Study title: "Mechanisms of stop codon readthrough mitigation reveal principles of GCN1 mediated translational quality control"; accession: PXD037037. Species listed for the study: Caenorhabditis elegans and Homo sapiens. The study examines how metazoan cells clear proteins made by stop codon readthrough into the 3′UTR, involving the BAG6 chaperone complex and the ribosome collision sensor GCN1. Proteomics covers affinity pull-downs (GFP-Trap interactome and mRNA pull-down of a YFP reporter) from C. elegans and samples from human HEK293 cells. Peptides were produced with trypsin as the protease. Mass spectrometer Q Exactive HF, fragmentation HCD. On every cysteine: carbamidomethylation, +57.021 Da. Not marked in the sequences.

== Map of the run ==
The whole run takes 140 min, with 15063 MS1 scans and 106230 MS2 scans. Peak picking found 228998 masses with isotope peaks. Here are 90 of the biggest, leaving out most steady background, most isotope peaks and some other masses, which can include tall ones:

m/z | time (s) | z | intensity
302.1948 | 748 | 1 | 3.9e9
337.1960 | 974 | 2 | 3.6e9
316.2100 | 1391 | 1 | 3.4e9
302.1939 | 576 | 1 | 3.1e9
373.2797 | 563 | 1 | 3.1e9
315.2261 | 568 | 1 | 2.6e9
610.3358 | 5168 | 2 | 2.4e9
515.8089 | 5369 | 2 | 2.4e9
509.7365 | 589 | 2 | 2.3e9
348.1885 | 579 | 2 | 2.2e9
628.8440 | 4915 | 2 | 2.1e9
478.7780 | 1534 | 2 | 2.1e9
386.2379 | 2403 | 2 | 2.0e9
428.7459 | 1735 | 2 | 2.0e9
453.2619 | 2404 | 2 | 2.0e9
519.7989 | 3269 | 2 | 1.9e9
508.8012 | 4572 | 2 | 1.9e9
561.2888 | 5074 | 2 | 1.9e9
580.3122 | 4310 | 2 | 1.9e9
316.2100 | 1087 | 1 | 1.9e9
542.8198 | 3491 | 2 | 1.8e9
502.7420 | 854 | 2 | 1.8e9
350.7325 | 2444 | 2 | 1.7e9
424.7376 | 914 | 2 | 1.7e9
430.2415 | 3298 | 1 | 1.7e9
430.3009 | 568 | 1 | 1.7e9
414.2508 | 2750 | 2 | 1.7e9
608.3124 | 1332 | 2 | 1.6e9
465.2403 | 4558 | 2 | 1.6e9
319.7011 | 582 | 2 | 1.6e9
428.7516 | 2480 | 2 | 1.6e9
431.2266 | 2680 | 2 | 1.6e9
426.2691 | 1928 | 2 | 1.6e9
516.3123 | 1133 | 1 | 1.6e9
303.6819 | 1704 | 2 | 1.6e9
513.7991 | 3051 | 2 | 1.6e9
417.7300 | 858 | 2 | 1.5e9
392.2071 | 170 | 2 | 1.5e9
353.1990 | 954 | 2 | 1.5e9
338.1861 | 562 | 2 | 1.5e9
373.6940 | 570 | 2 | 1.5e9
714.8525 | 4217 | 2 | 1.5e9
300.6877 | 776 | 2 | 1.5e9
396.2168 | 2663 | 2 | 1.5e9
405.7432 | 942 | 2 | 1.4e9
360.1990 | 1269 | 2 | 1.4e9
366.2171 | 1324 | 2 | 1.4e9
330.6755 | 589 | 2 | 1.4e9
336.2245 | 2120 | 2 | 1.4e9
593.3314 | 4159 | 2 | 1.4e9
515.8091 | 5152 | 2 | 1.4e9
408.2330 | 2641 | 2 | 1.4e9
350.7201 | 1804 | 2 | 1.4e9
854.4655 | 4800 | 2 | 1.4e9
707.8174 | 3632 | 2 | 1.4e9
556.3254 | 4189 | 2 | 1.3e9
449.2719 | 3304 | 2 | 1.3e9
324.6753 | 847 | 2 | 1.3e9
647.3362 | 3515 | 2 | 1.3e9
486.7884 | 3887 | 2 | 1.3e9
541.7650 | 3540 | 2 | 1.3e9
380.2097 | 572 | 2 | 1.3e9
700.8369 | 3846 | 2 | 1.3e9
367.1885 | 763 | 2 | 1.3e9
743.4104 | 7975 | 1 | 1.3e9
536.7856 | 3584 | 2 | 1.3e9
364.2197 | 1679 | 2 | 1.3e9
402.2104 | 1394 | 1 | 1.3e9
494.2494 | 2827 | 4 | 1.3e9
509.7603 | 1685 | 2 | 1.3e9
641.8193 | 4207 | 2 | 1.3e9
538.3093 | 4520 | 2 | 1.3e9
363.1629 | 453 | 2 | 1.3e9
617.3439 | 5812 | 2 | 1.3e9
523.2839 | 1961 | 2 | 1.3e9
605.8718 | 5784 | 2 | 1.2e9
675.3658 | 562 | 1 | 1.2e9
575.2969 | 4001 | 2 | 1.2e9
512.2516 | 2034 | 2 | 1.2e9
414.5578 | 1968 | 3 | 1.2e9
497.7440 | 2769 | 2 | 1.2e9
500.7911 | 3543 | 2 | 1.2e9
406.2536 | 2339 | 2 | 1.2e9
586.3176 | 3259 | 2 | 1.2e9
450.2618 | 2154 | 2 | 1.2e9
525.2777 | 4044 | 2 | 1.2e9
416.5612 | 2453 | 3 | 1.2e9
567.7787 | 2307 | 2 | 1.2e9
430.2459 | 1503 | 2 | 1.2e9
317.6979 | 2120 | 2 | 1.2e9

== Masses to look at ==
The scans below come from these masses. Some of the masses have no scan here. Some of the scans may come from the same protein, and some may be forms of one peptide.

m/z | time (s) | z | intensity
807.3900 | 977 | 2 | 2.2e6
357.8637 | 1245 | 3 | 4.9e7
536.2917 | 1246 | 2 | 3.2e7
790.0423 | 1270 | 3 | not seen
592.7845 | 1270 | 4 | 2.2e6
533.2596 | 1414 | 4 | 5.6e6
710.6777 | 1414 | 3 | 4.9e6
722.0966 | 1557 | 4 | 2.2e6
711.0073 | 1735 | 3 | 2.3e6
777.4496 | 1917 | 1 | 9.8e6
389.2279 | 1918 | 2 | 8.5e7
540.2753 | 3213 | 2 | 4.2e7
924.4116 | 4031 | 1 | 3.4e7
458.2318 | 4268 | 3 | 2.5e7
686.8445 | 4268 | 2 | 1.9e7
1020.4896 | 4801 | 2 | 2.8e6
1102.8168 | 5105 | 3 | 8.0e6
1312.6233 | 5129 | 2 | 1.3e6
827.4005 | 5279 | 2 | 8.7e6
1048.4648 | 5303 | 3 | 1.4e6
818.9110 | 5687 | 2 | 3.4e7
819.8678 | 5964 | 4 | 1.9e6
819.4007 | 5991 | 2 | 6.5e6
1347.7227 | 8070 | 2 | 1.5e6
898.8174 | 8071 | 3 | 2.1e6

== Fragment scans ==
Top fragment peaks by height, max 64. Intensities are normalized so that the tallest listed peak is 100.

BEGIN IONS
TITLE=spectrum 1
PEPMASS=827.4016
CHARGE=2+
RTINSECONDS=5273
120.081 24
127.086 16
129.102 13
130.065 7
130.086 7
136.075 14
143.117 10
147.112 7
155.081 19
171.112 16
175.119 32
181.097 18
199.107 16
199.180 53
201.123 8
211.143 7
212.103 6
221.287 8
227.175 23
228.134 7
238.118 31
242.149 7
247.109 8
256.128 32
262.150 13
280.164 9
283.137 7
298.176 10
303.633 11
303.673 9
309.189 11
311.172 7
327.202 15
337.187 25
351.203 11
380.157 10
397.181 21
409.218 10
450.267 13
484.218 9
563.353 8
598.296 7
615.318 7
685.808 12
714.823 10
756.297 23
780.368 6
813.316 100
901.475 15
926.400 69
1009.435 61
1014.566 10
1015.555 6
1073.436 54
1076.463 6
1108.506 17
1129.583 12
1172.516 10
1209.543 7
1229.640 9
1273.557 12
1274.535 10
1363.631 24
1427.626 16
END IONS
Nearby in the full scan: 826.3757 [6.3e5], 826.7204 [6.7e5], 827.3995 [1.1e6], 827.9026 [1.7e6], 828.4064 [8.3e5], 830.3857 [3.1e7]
Possible peptides: unknown

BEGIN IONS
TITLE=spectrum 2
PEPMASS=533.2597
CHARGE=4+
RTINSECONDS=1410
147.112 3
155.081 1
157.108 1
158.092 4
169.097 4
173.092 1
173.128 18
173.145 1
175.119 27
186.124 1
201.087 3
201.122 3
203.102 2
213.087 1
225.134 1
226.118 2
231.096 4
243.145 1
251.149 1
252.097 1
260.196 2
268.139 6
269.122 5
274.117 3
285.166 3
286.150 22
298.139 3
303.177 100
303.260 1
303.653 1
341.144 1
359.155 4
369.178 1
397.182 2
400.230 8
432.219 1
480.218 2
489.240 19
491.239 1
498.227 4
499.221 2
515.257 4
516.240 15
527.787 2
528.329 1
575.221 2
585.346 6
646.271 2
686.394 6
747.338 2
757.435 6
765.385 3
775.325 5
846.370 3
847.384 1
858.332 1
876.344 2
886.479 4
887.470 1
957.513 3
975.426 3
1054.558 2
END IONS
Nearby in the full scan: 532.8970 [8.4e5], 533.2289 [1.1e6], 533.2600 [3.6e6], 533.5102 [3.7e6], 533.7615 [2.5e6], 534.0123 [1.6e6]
Possible peptides:
* SLCREEAETPAEATGKPQR, secure, 99%
Fragment matches:
| m/z | ion |
|---|---|
| 155.08 | int. AT-H2O |
| 157.11 | y1-H2O+ |
| 158.09 | y1-NH3+ |
| 169.10 | int. PA |
| 173.09 | int. AT |
| 173.13 | a2+ |
| 175.12 | y1+ |
| 186.12 | int. GK |
| 201.09 | int. EA |
| 201.12 | b2+ |
| 203.10 | int. ET-CO |
| 213.09 | int. ET-H2O |
| 226.12 | int. PQ |
| 231.10 | int. ET |
| 285.17 | y2-H2O+ |
| 286.15 | y2-NH3+ |
| 298.14 | int. PAE |
| 303.18 | y2+ |
| 359.16 | int. EATG |
| 369.18 | int. PAEA |
| 400.23 | y3+ |
| 527.79 | y10++ |
| 528.33 | y4+ |
| 575.22 | int. CREE |
| 585.35 | y5+ |
| 686.39 | y6+ |
| 757.44 | y7+ |
| 846.37 | b7+ |
| 886.48 | y8+ |
| 957.51 | y9+ |
| 975.43 | b8+ |
| 1054.56 | y10+ |

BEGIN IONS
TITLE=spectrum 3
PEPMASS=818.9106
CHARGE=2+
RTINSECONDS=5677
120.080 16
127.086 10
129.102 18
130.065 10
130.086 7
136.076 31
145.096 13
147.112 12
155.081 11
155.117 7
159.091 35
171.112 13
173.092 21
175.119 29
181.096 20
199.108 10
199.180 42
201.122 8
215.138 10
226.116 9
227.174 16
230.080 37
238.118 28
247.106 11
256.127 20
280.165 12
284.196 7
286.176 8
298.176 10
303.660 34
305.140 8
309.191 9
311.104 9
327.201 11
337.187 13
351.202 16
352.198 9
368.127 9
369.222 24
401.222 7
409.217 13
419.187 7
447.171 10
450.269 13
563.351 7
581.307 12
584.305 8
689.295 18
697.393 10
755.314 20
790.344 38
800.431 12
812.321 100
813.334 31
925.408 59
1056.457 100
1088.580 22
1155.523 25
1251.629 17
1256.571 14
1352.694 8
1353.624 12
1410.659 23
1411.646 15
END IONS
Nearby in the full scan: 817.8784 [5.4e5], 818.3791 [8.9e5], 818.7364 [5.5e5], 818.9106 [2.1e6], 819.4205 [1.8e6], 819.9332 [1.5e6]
Possible peptides:
* LLGPTVMLGGCEFSR, secure, 99%
Fragment matches:
| m/z | ion |
|---|---|
| 120.08 | imm F |
| 175.12 | y1+ |
| 199.18 | a2+ |
| 227.17 | b2+ |
| 238.12 | int. GPT-H2O |
| 256.13 | int. GPT |
| 280.17 | int. PTV-H2O |
| 284.20 | b3+ |
| 298.18 | int. PTV |
| 401.22 | int. VMLG |
| 409.22 | y3+ |
| 563.35 | b6-H2O+ |
| 755.31 | y6+ |
| 812.32 | y7+ |
| 925.41 | y8+ |
| 1056.46 | y9+ |
| 1155.52 | y10+ |
| 1256.57 | y11+ |
| 1353.62 | y12+ |
| 1410.66 | y13+ |

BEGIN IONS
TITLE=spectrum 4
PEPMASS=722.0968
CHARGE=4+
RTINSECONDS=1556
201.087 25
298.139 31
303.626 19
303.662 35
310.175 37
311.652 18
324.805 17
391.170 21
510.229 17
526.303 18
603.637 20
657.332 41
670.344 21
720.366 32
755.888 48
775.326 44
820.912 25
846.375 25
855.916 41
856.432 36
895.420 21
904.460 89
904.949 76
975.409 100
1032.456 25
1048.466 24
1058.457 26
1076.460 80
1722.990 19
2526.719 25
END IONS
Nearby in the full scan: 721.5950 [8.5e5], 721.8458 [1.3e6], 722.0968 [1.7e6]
Possible peptides:
* SLCREEAETPAEATGKPQRDEAGPQR with an M+2 precursor, probable, 90%
Fragment matches:
| m/z | ion |
|---|---|
| 201.09 | int. EA |
| 298.14 | int. PAE |
| 657.33 | y6+ |
| 720.37 | y13++ |
| 755.89 | y14++ |
| 775.33 | b6+ |
| 846.38 | b7+ |
| 855.92 | y16++ |
| 904.46 | y17++ |
| 975.41 | b8+ |
| 1048.47 | a9+ |
| 1058.46 | b9-H2O+ |
| 1076.46 | b9+ |

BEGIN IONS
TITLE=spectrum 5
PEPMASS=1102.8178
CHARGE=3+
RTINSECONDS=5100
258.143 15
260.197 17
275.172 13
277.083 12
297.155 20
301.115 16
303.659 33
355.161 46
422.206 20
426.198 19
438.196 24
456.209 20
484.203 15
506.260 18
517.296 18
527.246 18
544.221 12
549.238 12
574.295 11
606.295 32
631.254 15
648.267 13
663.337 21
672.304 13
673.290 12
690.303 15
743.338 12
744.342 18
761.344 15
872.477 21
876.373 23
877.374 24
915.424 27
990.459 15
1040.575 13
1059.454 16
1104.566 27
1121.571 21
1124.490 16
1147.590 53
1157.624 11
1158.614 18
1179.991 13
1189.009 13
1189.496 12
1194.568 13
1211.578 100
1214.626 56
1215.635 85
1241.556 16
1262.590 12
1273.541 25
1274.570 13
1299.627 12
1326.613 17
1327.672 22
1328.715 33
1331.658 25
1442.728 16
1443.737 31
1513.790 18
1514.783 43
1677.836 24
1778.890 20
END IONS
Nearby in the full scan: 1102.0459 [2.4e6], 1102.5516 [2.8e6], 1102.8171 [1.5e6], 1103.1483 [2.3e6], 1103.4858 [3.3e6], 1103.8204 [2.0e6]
Possible peptides:
* VTGNEM[+15.9949]LGLEEGDLEDDFDPAQHDQLM[+15.9949]QK, probable, 90%
Fragment matches:
| m/z | ion |
|---|---|
| 258.14 | b3+ |
| 275.17 | y2+ |
| 297.16 | int. PAQ |
| 301.12 | int. GNE |
| 355.16 | b4-NH3+ |
| 422.21 | y3+ |
| 484.20 | b5-NH3+ |
| 549.24 | int. PAQHD |
| 574.30 | y10-CH4SO++ |
| 606.30 | y10++ |
| 648.27 | b6+ |
| 663.34 | y5+ |
| 743.34 | b7-H2O+ |
| 761.34 | b7+ |
| 915.42 | y7+ |
| 1059.45 | y18++ |
| 1179.99 | y20-NH3++ |
| 1194.57 | y10-NH3+ |
| 1211.58 | y10+ |
| 1241.56 | y22-CH4SO++ |
| 1273.54 | y22++ |
| 1326.61 | y11+ |

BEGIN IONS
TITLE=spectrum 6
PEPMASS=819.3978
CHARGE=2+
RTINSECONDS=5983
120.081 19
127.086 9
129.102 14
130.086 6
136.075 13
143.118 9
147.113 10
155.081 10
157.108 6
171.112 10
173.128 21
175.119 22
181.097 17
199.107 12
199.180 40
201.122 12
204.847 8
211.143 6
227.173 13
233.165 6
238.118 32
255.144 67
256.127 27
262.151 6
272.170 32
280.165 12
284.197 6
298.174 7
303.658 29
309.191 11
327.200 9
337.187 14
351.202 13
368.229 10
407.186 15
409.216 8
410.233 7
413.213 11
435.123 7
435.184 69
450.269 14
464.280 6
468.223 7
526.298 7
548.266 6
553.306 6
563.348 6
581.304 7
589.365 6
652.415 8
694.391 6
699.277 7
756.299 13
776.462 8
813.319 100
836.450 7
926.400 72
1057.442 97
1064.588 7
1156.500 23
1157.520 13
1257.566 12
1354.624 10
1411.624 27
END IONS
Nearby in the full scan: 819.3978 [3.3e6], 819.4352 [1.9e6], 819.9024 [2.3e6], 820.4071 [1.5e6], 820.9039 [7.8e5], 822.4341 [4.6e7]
Possible peptides: none found

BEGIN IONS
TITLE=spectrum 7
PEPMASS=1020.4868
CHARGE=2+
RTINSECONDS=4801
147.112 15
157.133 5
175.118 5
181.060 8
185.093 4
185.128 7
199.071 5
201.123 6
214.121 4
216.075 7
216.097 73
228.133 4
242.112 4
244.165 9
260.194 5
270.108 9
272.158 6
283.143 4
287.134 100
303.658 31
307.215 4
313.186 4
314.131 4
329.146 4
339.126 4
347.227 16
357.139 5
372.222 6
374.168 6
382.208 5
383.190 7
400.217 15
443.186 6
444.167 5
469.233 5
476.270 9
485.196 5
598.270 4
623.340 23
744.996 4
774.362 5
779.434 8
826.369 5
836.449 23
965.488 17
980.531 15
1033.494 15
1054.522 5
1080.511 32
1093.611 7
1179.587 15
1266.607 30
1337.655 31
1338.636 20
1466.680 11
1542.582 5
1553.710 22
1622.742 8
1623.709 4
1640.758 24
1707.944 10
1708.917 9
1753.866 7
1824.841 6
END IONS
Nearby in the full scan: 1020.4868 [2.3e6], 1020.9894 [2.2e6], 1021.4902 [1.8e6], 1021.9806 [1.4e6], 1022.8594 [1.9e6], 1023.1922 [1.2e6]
Possible peptides:
* SQALSSEASVDEGGVFESLK, secure, 99%
Fragment matches:
| m/z | ion |
|---|---|
| 147.11 | y1+ |
| 157.13 | int. AL-CO |
| 185.13 | int. AL |
| 199.07 | b2-NH3+ |
| 201.12 | int. LS |
| 216.10 | b2+ |
| 260.19 | y2+ |
| 270.11 | b3-NH3+ |
| 272.16 | int. ALS |
| 287.13 | b3+ |
| 313.19 | int. QAL |
| 347.23 | y3+ |
| 372.22 | a4+ |
| 382.21 | b4-H2O+ |
| 383.19 | b4-NH3+ |
| 400.22 | b4+ |
| 469.23 | b5-H2O+ |
| 476.27 | y4+ |
| 623.34 | y5+ |
| 774.36 | b8+ |
| 779.43 | y7+ |
| 836.45 | y8+ |
| 965.49 | y9+ |
| 1080.51 | y10+ |
| 1179.59 | y11+ |
| 1266.61 | y12+ |
| 1337.66 | y13+ |
| 1466.68 | y14+ |
| 1553.71 | y15+ |
| 1622.74 | y16-H2O+ |
| 1640.76 | y16+ |
| 1753.87 | y17+ |

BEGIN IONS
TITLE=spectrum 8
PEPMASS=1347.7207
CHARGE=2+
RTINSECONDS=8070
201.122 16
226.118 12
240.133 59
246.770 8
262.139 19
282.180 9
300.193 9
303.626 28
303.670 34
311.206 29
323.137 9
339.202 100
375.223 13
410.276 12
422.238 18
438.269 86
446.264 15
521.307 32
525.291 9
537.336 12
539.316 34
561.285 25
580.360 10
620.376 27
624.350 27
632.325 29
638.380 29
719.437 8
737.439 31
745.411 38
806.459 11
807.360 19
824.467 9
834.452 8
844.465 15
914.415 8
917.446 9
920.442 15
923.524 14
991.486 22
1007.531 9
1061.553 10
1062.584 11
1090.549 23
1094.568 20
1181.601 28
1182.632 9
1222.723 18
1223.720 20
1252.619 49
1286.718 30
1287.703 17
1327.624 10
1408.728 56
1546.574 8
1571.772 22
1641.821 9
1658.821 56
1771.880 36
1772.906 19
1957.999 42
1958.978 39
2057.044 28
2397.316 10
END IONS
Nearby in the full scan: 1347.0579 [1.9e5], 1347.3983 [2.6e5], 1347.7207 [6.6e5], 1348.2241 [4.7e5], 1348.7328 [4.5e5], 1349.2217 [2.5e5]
Possible peptides:
* SLVPAAVVWLSYGVASSYVLADAIDK, secure, 99%
Fragment matches:
| m/z | ion |
|---|---|
| 201.12 | b2+ |
| 240.13 | int. PAA |
| 262.14 | y2+ |
| 282.18 | b3-H2O+ |
| 300.19 | b3+ |
| 339.20 | int. VPAA |
| 375.22 | y3+ |
| 438.27 | int. PAAVV |
| 446.26 | y4+ |
| 521.31 | b6-H2O+ |
| 539.32 | b6+ |
| 561.29 | y5+ |
| 620.38 | b7-H2O+ |
| 624.35 | int. PAAVVW |
| 632.33 | y6+ |
| 638.38 | b7+ |
| 719.44 | b8-H2O+ |
| 745.41 | y7+ |
| 844.47 | y8+ |
| 923.52 | b9+ |
| 1007.53 | y9+ |
| 1094.57 | y10+ |
| 1181.60 | y11+ |
| 1252.62 | y12+ |
| 1286.72 | b12+ |
| 1408.73 | y14+ |
| 1571.77 | y15+ |
| 1641.82 | y16-NH3+ |
| 1658.82 | y16+ |
| 1771.88 | y17+ |
| 1958.00 | y18+ |
| 2057.04 | y19+ |

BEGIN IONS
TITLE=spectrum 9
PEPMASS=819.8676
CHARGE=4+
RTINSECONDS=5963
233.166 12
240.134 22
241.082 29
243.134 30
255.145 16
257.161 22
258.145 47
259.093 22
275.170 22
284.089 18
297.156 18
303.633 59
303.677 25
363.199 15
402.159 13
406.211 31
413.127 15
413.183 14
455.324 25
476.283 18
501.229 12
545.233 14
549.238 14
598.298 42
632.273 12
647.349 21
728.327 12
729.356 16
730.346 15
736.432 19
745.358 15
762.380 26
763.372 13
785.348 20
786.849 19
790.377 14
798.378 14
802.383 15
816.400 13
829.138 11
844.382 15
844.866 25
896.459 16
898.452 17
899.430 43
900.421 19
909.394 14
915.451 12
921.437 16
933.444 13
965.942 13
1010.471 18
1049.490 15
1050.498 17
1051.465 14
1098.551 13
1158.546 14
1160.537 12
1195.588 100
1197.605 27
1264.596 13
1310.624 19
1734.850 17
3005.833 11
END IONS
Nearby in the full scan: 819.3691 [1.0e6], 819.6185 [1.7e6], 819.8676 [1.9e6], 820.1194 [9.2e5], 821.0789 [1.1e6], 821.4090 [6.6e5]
Possible peptides:
* VTGNEMLGLEEGDLEDDFDPAQHDQLMQK with an M+2 precursor, secure, 99%
Fragment matches:
| m/z | ion |
|---|---|
| 240.13 | b3-H2O+ |
| 241.08 | int. EE-H2O |
| 243.13 | int. LE |
| 257.16 | y2-H2O+ |
| 258.15 | b3+ |
| 259.09 | int. EE |
| 275.17 | y2+ |
| 297.16 | int. PAQ |
| 402.16 | int. TGNE |
| 406.21 | y3+ |
| 501.23 | b5+ |
| 549.24 | int. PAQHD |
| 598.30 | y10++ |
| 632.27 | b6+ |
| 647.35 | y5+ |
| 728.33 | b7-NH3+ |
| 729.36 | y12++ |
| 745.36 | b7+ |
| 762.38 | y6+ |
| 785.35 | b8-NH3+ |
| 786.85 | y13++ |
| 802.38 | b8+ |
| 844.38 | y14++ |
| 898.45 | b9-NH3+ |
| 899.43 | y7+ |
| 915.45 | b9+ |
| 1010.47 | y8-NH3+ |
| 1051.47 | y18++ |
| 1098.55 | y9+ |
| 1195.59 | y10+ |
| 1310.62 | y11+ |

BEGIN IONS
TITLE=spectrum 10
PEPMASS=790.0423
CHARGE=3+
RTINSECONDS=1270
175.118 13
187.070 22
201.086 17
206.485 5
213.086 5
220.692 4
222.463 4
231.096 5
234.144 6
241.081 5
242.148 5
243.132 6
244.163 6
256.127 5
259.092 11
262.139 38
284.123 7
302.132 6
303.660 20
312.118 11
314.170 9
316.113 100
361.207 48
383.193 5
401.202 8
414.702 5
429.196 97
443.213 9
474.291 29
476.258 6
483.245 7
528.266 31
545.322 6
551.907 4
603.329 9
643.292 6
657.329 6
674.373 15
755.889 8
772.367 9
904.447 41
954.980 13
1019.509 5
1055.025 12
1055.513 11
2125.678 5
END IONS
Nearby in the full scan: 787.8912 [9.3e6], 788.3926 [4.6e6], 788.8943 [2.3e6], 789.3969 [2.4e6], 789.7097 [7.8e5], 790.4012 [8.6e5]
Possible peptides:
* EEAETPAEATGKPQRDEAGPQR with an M+1 precursor, probable, 90%
Fragment matches:
| m/z | ion |
|---|---|
| 175.12 | y1+ |
| 231.10 | a2+ |
| 241.08 | b2-H2O+ |
| 259.09 | b2+ |
| 302.13 | a3+ |
| 312.12 | b3-H2O+ |
| 316.11 | int. DEA |
| 657.33 | y6+ |
| 755.89 | y14++ |
| 772.37 | y7+ |
| 904.45 | y17++ |
| 954.98 | y18++ |
| 1019.51 | y19++ |
| 1055.03 | y20++ |

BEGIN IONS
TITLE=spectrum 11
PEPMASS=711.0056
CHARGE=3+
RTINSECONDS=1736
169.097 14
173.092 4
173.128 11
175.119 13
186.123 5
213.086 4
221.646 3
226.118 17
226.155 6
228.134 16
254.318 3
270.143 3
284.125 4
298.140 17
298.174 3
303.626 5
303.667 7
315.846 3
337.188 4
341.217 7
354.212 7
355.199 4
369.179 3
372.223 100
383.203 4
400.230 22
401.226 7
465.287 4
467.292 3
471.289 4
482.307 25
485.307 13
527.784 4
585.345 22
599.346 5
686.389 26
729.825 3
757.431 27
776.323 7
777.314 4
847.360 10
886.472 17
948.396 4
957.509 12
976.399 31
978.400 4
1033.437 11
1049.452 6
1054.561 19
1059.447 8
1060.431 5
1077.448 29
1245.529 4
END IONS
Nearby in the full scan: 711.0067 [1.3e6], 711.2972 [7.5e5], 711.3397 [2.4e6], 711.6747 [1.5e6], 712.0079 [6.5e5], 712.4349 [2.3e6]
Possible peptides: unidentified

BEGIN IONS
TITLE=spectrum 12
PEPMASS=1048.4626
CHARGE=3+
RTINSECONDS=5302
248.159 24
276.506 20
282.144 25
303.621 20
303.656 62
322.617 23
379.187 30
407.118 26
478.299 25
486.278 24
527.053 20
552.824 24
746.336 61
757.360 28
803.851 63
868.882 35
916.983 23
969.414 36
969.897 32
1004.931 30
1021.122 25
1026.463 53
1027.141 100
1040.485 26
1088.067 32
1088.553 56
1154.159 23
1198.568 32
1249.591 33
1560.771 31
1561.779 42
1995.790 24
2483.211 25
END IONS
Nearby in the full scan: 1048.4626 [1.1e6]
Possible peptides:
* RRAEEDLTFEEDDEMAAVM[+15.9949]GFSGFGSTK with an M+2 precursor, uncertain, 60%
Fragment matches:
| m/z | ion |
|---|---|
| 248.16 | y2+ |
| 379.19 | b6++ |
| 746.34 | b12++ |
| 757.36 | b6+ |
| 803.85 | b13++ |
| 969.41 | b16++ |
| 1004.93 | b17++ |
| 1026.46 | precursor-CH4SO+++ |

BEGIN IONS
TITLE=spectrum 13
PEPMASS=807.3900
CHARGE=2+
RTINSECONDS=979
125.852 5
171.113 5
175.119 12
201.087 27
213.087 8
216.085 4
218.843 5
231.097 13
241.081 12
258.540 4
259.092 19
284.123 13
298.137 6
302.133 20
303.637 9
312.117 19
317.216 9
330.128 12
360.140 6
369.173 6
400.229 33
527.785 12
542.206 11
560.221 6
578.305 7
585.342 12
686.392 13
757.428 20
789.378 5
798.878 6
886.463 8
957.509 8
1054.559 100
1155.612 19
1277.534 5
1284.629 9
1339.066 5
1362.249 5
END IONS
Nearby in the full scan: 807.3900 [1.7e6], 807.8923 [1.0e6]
Relative to scan 2, the neutral mass is about 516.24 Da lighter. Shared peaks include that scan's y3+, y5+, y6+, y7+, y8+, y9+, y10+ and y10++. Moved by the same mass: that scan's b7+ to 330.13 (b3+ here).
Possible peptides:
* EEAETPAEATGKPQR, secure, 99%
Fragment matches:
| m/z | ion |
|---|---|
| 175.12 | y1+ |
| 201.09 | int. EA |
| 231.10 | a2+ |
| 241.08 | b2-H2O+ |
| 259.09 | b2+ |
| 298.14 | int. PAE |
| 302.13 | a3+ |
| 312.12 | b3-H2O+ |
| 330.13 | b3+ |
| 369.17 | int. PAEA |
| 400.23 | y3+ |
| 527.79 | y10++ |
| 542.21 | b5-H2O+ |
| 560.22 | b5+ |
| 578.31 | y11++ |
| 585.34 | y5+ |
| 686.39 | y6+ |
| 757.43 | y7+ |
| 798.88 | precursor-NH3++ |
| 886.46 | y8+ |
| 957.51 | y9+ |
| 1054.56 | y10+ |
| 1155.61 | y11+ |

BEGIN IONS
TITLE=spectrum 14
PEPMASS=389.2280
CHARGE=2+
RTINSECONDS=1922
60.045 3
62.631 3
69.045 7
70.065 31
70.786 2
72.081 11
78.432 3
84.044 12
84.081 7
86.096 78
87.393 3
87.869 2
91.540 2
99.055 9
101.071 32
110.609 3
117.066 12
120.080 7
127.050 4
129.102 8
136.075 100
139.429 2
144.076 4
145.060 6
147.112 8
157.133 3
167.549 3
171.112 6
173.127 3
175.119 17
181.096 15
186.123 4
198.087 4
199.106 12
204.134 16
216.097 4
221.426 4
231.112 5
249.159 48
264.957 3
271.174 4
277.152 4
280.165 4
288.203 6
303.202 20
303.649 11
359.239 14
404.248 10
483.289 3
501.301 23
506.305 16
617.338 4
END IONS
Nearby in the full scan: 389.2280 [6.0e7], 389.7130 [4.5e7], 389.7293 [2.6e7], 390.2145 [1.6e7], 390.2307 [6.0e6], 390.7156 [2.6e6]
Possible peptides:
* LYPTVGK, secure, 98%
Fragment matches:
| m/z | ion |
|---|---|
| 70.07 | imm P |
| 72.08 | imm V |
| 84.08 | imm K-NH3 |
| 86.10 | imm L/I |
| 129.10 | y1-H2O+ |
| 136.08 | imm Y |
| 147.11 | y1+ |
| 171.11 | int. PT-CO |
| 181.10 | int. PT-H2O |
| 186.12 | y2-H2O+ |
| 199.11 | int. PT |
| 204.13 | y2+ |
| 249.16 | a2+ |
| 277.15 | b2+ |
| 303.20 | y3+ |
| 404.25 | y4+ |
| 483.29 | y5-H2O+ |
| 501.30 | y5+ |

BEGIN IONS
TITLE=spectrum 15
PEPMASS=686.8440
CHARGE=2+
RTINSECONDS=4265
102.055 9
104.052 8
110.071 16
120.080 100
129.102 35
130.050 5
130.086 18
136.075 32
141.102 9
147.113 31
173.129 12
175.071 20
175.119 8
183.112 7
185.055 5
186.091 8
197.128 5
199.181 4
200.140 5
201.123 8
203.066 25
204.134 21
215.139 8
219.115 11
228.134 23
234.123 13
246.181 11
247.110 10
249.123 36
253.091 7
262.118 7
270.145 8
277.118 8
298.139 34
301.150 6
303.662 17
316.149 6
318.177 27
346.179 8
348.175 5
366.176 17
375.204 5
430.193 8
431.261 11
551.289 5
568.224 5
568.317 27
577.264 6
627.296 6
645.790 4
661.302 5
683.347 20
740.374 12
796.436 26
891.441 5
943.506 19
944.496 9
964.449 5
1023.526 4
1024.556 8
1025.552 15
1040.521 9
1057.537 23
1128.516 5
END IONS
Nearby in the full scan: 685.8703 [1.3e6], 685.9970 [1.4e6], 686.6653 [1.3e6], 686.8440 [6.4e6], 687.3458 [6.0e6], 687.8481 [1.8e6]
Possible peptides:
* DSINFLDHINGK, secure, 99%
Fragment matches:
| m/z | ion |
|---|---|
| 110.07 | imm H |
| 120.08 | imm F |
| 129.10 | y1-H2O+ |
| 130.09 | y1-NH3+ |
| 147.11 | y1+ |
| 173.13 | int. SI-CO |
| 175.07 | a2+ |
| 183.11 | int. SI-H2O |
| 185.06 | b2-H2O+ |
| 200.14 | int. IN-CO |
| 201.12 | int. SI |
| 203.07 | b2+ |
| 204.13 | y2+ |
| 228.13 | int. IN |
| 234.12 | int. NF-CO |
| 253.09 | int. DH |
| 262.12 | int. NF |
| 298.14 | b3-H2O+ |
| 301.15 | y3-NH3+ |
| 316.15 | b3+ |
| 318.18 | y3+ |
| 366.18 | int. LDH |
| 375.20 | int. INF |
| 430.19 | b4+ |
| 431.26 | y4+ |
| 551.29 | y5-NH3+ |
| 568.32 | y5+ |
| 577.26 | b5+ |
| 683.35 | y6+ |
| 796.44 | y7+ |
| 943.51 | y8+ |
| 1040.52 | y9-NH3+ |
| 1057.54 | y9+ |

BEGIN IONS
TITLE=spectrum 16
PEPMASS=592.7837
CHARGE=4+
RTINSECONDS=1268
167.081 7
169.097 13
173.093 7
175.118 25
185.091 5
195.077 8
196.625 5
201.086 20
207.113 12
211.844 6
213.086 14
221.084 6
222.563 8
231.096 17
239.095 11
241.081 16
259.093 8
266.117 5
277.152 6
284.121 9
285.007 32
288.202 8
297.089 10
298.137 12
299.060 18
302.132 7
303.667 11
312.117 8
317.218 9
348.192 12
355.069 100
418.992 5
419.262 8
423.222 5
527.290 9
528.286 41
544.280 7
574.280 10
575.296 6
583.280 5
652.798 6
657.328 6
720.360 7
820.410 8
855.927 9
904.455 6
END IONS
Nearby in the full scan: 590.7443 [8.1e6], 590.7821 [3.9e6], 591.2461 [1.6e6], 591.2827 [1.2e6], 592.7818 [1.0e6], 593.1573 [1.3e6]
Possible peptides:
* EEAETPAEATGKPQRDEAGPQR with an M+1 precursor, probable, 90%
Fragment matches:
| m/z | ion |
|---|---|
| 175.12 | y1+ |
| 231.10 | a2+ |
| 241.08 | b2-H2O+ |
| 259.09 | b2+ |
| 298.14 | int. PAE |
| 302.13 | a3+ |
| 312.12 | b3-H2O+ |
| 528.29 | y5+ |
| 657.33 | y6+ |
| 720.36 | y13++ |
| 820.41 | y15++ |
| 855.93 | y16++ |
| 904.46 | y17++ |

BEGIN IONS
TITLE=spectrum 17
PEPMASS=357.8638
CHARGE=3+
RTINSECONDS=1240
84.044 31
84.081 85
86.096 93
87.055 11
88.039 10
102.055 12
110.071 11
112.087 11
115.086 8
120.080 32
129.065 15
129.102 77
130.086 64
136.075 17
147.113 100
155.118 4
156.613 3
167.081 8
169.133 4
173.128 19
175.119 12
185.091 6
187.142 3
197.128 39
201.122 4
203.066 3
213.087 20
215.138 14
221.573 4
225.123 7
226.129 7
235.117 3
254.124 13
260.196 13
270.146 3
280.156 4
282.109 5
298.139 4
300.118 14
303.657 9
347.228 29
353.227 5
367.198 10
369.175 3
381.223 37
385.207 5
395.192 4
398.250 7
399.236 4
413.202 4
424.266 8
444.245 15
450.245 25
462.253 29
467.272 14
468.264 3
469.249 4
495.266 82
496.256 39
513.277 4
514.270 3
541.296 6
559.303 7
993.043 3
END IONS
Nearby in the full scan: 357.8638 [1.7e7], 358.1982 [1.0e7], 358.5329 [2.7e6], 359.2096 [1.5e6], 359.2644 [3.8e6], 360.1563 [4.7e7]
Possible peptides:
* EIRNPDSLK, secure, 99%
Fragment matches:
| m/z | ion |
|---|---|
| 84.04 | imm E-H2O |
| 84.08 | imm K-NH3 |
| 86.10 | imm L/I |
| 87.06 | imm N |
| 88.04 | imm D |
| 102.06 | a1+ |
| 112.09 | imm R-NH3 |
| 129.10 | y1-H2O+ |
| 130.09 | y1-NH3+ |
| 147.11 | y1+ |
| 173.13 | int. SL-CO |
| 185.09 | int. PD-CO |
| 201.12 | int. SL |
| 203.07 | int. DS |
| 213.09 | int. PD |
| 215.14 | a2+ |
| 225.12 | b2-H2O+ |
| 260.20 | y2+ |
| 280.16 | y5++ |
| 282.11 | int. PDS-H2O |
| 300.12 | int. PDS |
| 347.23 | y3+ |
| 381.22 | b3-H2O+ |
| 399.24 | b3+ |
| 413.20 | int. PDSL |
| 444.25 | y4-H2O+ |
| 462.25 | y4+ |
| 495.27 | b4-H2O+ |
| 496.26 | b4-NH3+ |
| 513.28 | b4+ |
| 541.30 | y5-H2O+ |
| 559.30 | y5+ |

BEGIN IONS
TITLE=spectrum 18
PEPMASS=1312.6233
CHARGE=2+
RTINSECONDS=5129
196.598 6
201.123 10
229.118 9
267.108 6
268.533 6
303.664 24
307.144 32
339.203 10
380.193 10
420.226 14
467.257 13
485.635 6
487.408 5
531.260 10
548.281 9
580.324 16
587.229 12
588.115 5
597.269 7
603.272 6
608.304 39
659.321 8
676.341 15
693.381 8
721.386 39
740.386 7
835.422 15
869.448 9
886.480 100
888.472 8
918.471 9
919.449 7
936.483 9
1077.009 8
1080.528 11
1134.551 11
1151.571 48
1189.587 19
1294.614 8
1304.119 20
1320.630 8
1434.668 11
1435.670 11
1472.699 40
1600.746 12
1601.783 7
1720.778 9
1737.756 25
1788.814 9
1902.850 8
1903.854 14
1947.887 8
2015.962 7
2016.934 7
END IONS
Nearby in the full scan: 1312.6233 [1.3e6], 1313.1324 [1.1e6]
Possible peptides:
* DIIEHLNTSGAPADTSDPLQQICK with an M+1 precursor, probable, 90%
Fragment matches:
| m/z | ion |
|---|---|
| 201.12 | a2+ |
| 229.12 | b2+ |
| 267.11 | int. EH |
| 307.14 | y2+ |
| 339.20 | int. PLQ |
| 380.19 | int. IEH |
| 420.23 | y3+ |
| 467.26 | int. PLQQ |
| 531.26 | y4-NH3+ |
| 548.28 | y4+ |
| 587.23 | int. PADTSD |
| 608.30 | b5+ |
| 659.32 | y5-NH3+ |
| 676.34 | y5+ |
| 721.39 | b6+ |
| 835.42 | b7+ |
| 869.45 | y7-NH3+ |
| 886.48 | y7+ |
| 918.47 | b8-H2O+ |
| 919.45 | b8-NH3+ |
| 936.48 | b8+ |
| 1077.01 | y20++ |
| 1080.53 | b10+ |
| 1134.55 | b11-NH3+ |
| 1151.57 | b11+ |
| 1189.59 | y10+ |
| 1434.67 | b14+ |
| 1435.67 | b14+ iso1 |
| 1472.70 | y13+ |
| 1600.75 | y15+ |
| 1720.78 | b17-NH3+ |
| 1788.81 | y17+ |
| 1902.85 | y18+ |
| 1903.85 | y18+ iso1 |
| 2015.96 | y19+ |

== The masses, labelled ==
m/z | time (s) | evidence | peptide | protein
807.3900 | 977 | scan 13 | EEAETPAEATGKPQR | KRI1
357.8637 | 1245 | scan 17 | EIRNPDSLK | KRI1
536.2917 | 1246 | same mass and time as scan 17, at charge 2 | EIRNPDSLK | KRI1
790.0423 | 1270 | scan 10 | EEAETPAEATGKPQRDEAGPQR with an M+1 precursor | KRI1
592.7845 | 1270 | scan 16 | EEAETPAEATGKPQRDEAGPQR with an M+1 precursor | KRI1
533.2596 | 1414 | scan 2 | SLCREEAETPAEATGKPQR | KRI1
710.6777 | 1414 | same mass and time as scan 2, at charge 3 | SLCREEAETPAEATGKPQR | KRI1
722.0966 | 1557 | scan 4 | SLCREEAETPAEATGKPQRDEAGPQR with an M+2 precursor | KRI1
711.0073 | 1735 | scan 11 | unknown | -
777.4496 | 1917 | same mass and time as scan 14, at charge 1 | LYPTVGK | MTFP1
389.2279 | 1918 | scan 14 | LYPTVGK | MTFP1
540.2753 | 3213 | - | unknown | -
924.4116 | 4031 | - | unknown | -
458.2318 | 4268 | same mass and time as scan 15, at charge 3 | DSINFLDHINGK | ZMAT2 (or a close relative)
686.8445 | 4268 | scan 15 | DSINFLDHINGK | ZMAT2 (or a close relative)
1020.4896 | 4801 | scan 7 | SQALSSEASVDEGGVFESLK | RNFT2
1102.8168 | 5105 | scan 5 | VTGNEM[+15.9949]LGLEEGDLEDDFDPAQHDQLM[+15.9949]QK | KRI1
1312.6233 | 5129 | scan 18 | DIIEHLNTSGAPADTSDPLQQICK with an M+1 precursor | NUP62
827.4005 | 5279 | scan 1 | unknown | -
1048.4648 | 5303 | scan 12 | RRAEEDLTFEEDDEMAAVM[+15.9949]GFSGFGSTK with an M+2 precursor (uncertain) | ZMAT2, if the peptide is right
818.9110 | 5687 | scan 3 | LLGPTVMLGGCEFSR | KRI1
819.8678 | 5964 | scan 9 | VTGNEMLGLEEGDLEDDFDPAQHDQLMQK with an M+2 precursor | KRI1
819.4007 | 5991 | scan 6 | unknown | -
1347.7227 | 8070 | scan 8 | SLVPAAVVWLSYGVASSYVLADAIDK | MTFP1
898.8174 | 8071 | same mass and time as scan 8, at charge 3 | SLVPAAVVWLSYGVASSYVLADAIDK | MTFP1

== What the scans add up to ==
- Scans 2, 3, 4, 5, 9, 10, 13, 16 and 17: 7 peptides of Protein KRI1 homolog (KRI1, Q8N9T8, Homo sapiens). These scans cover residues 211-219, 371-399, 589-614 and 657-671 of its 703 residues.
- Scans 8 and 14: 2 peptides of Mitochondrial fission process protein 1 (MTFP1, Q9UDX5, Homo sapiens). These scans cover residues 34-59 and 156-162 of its 166 residues.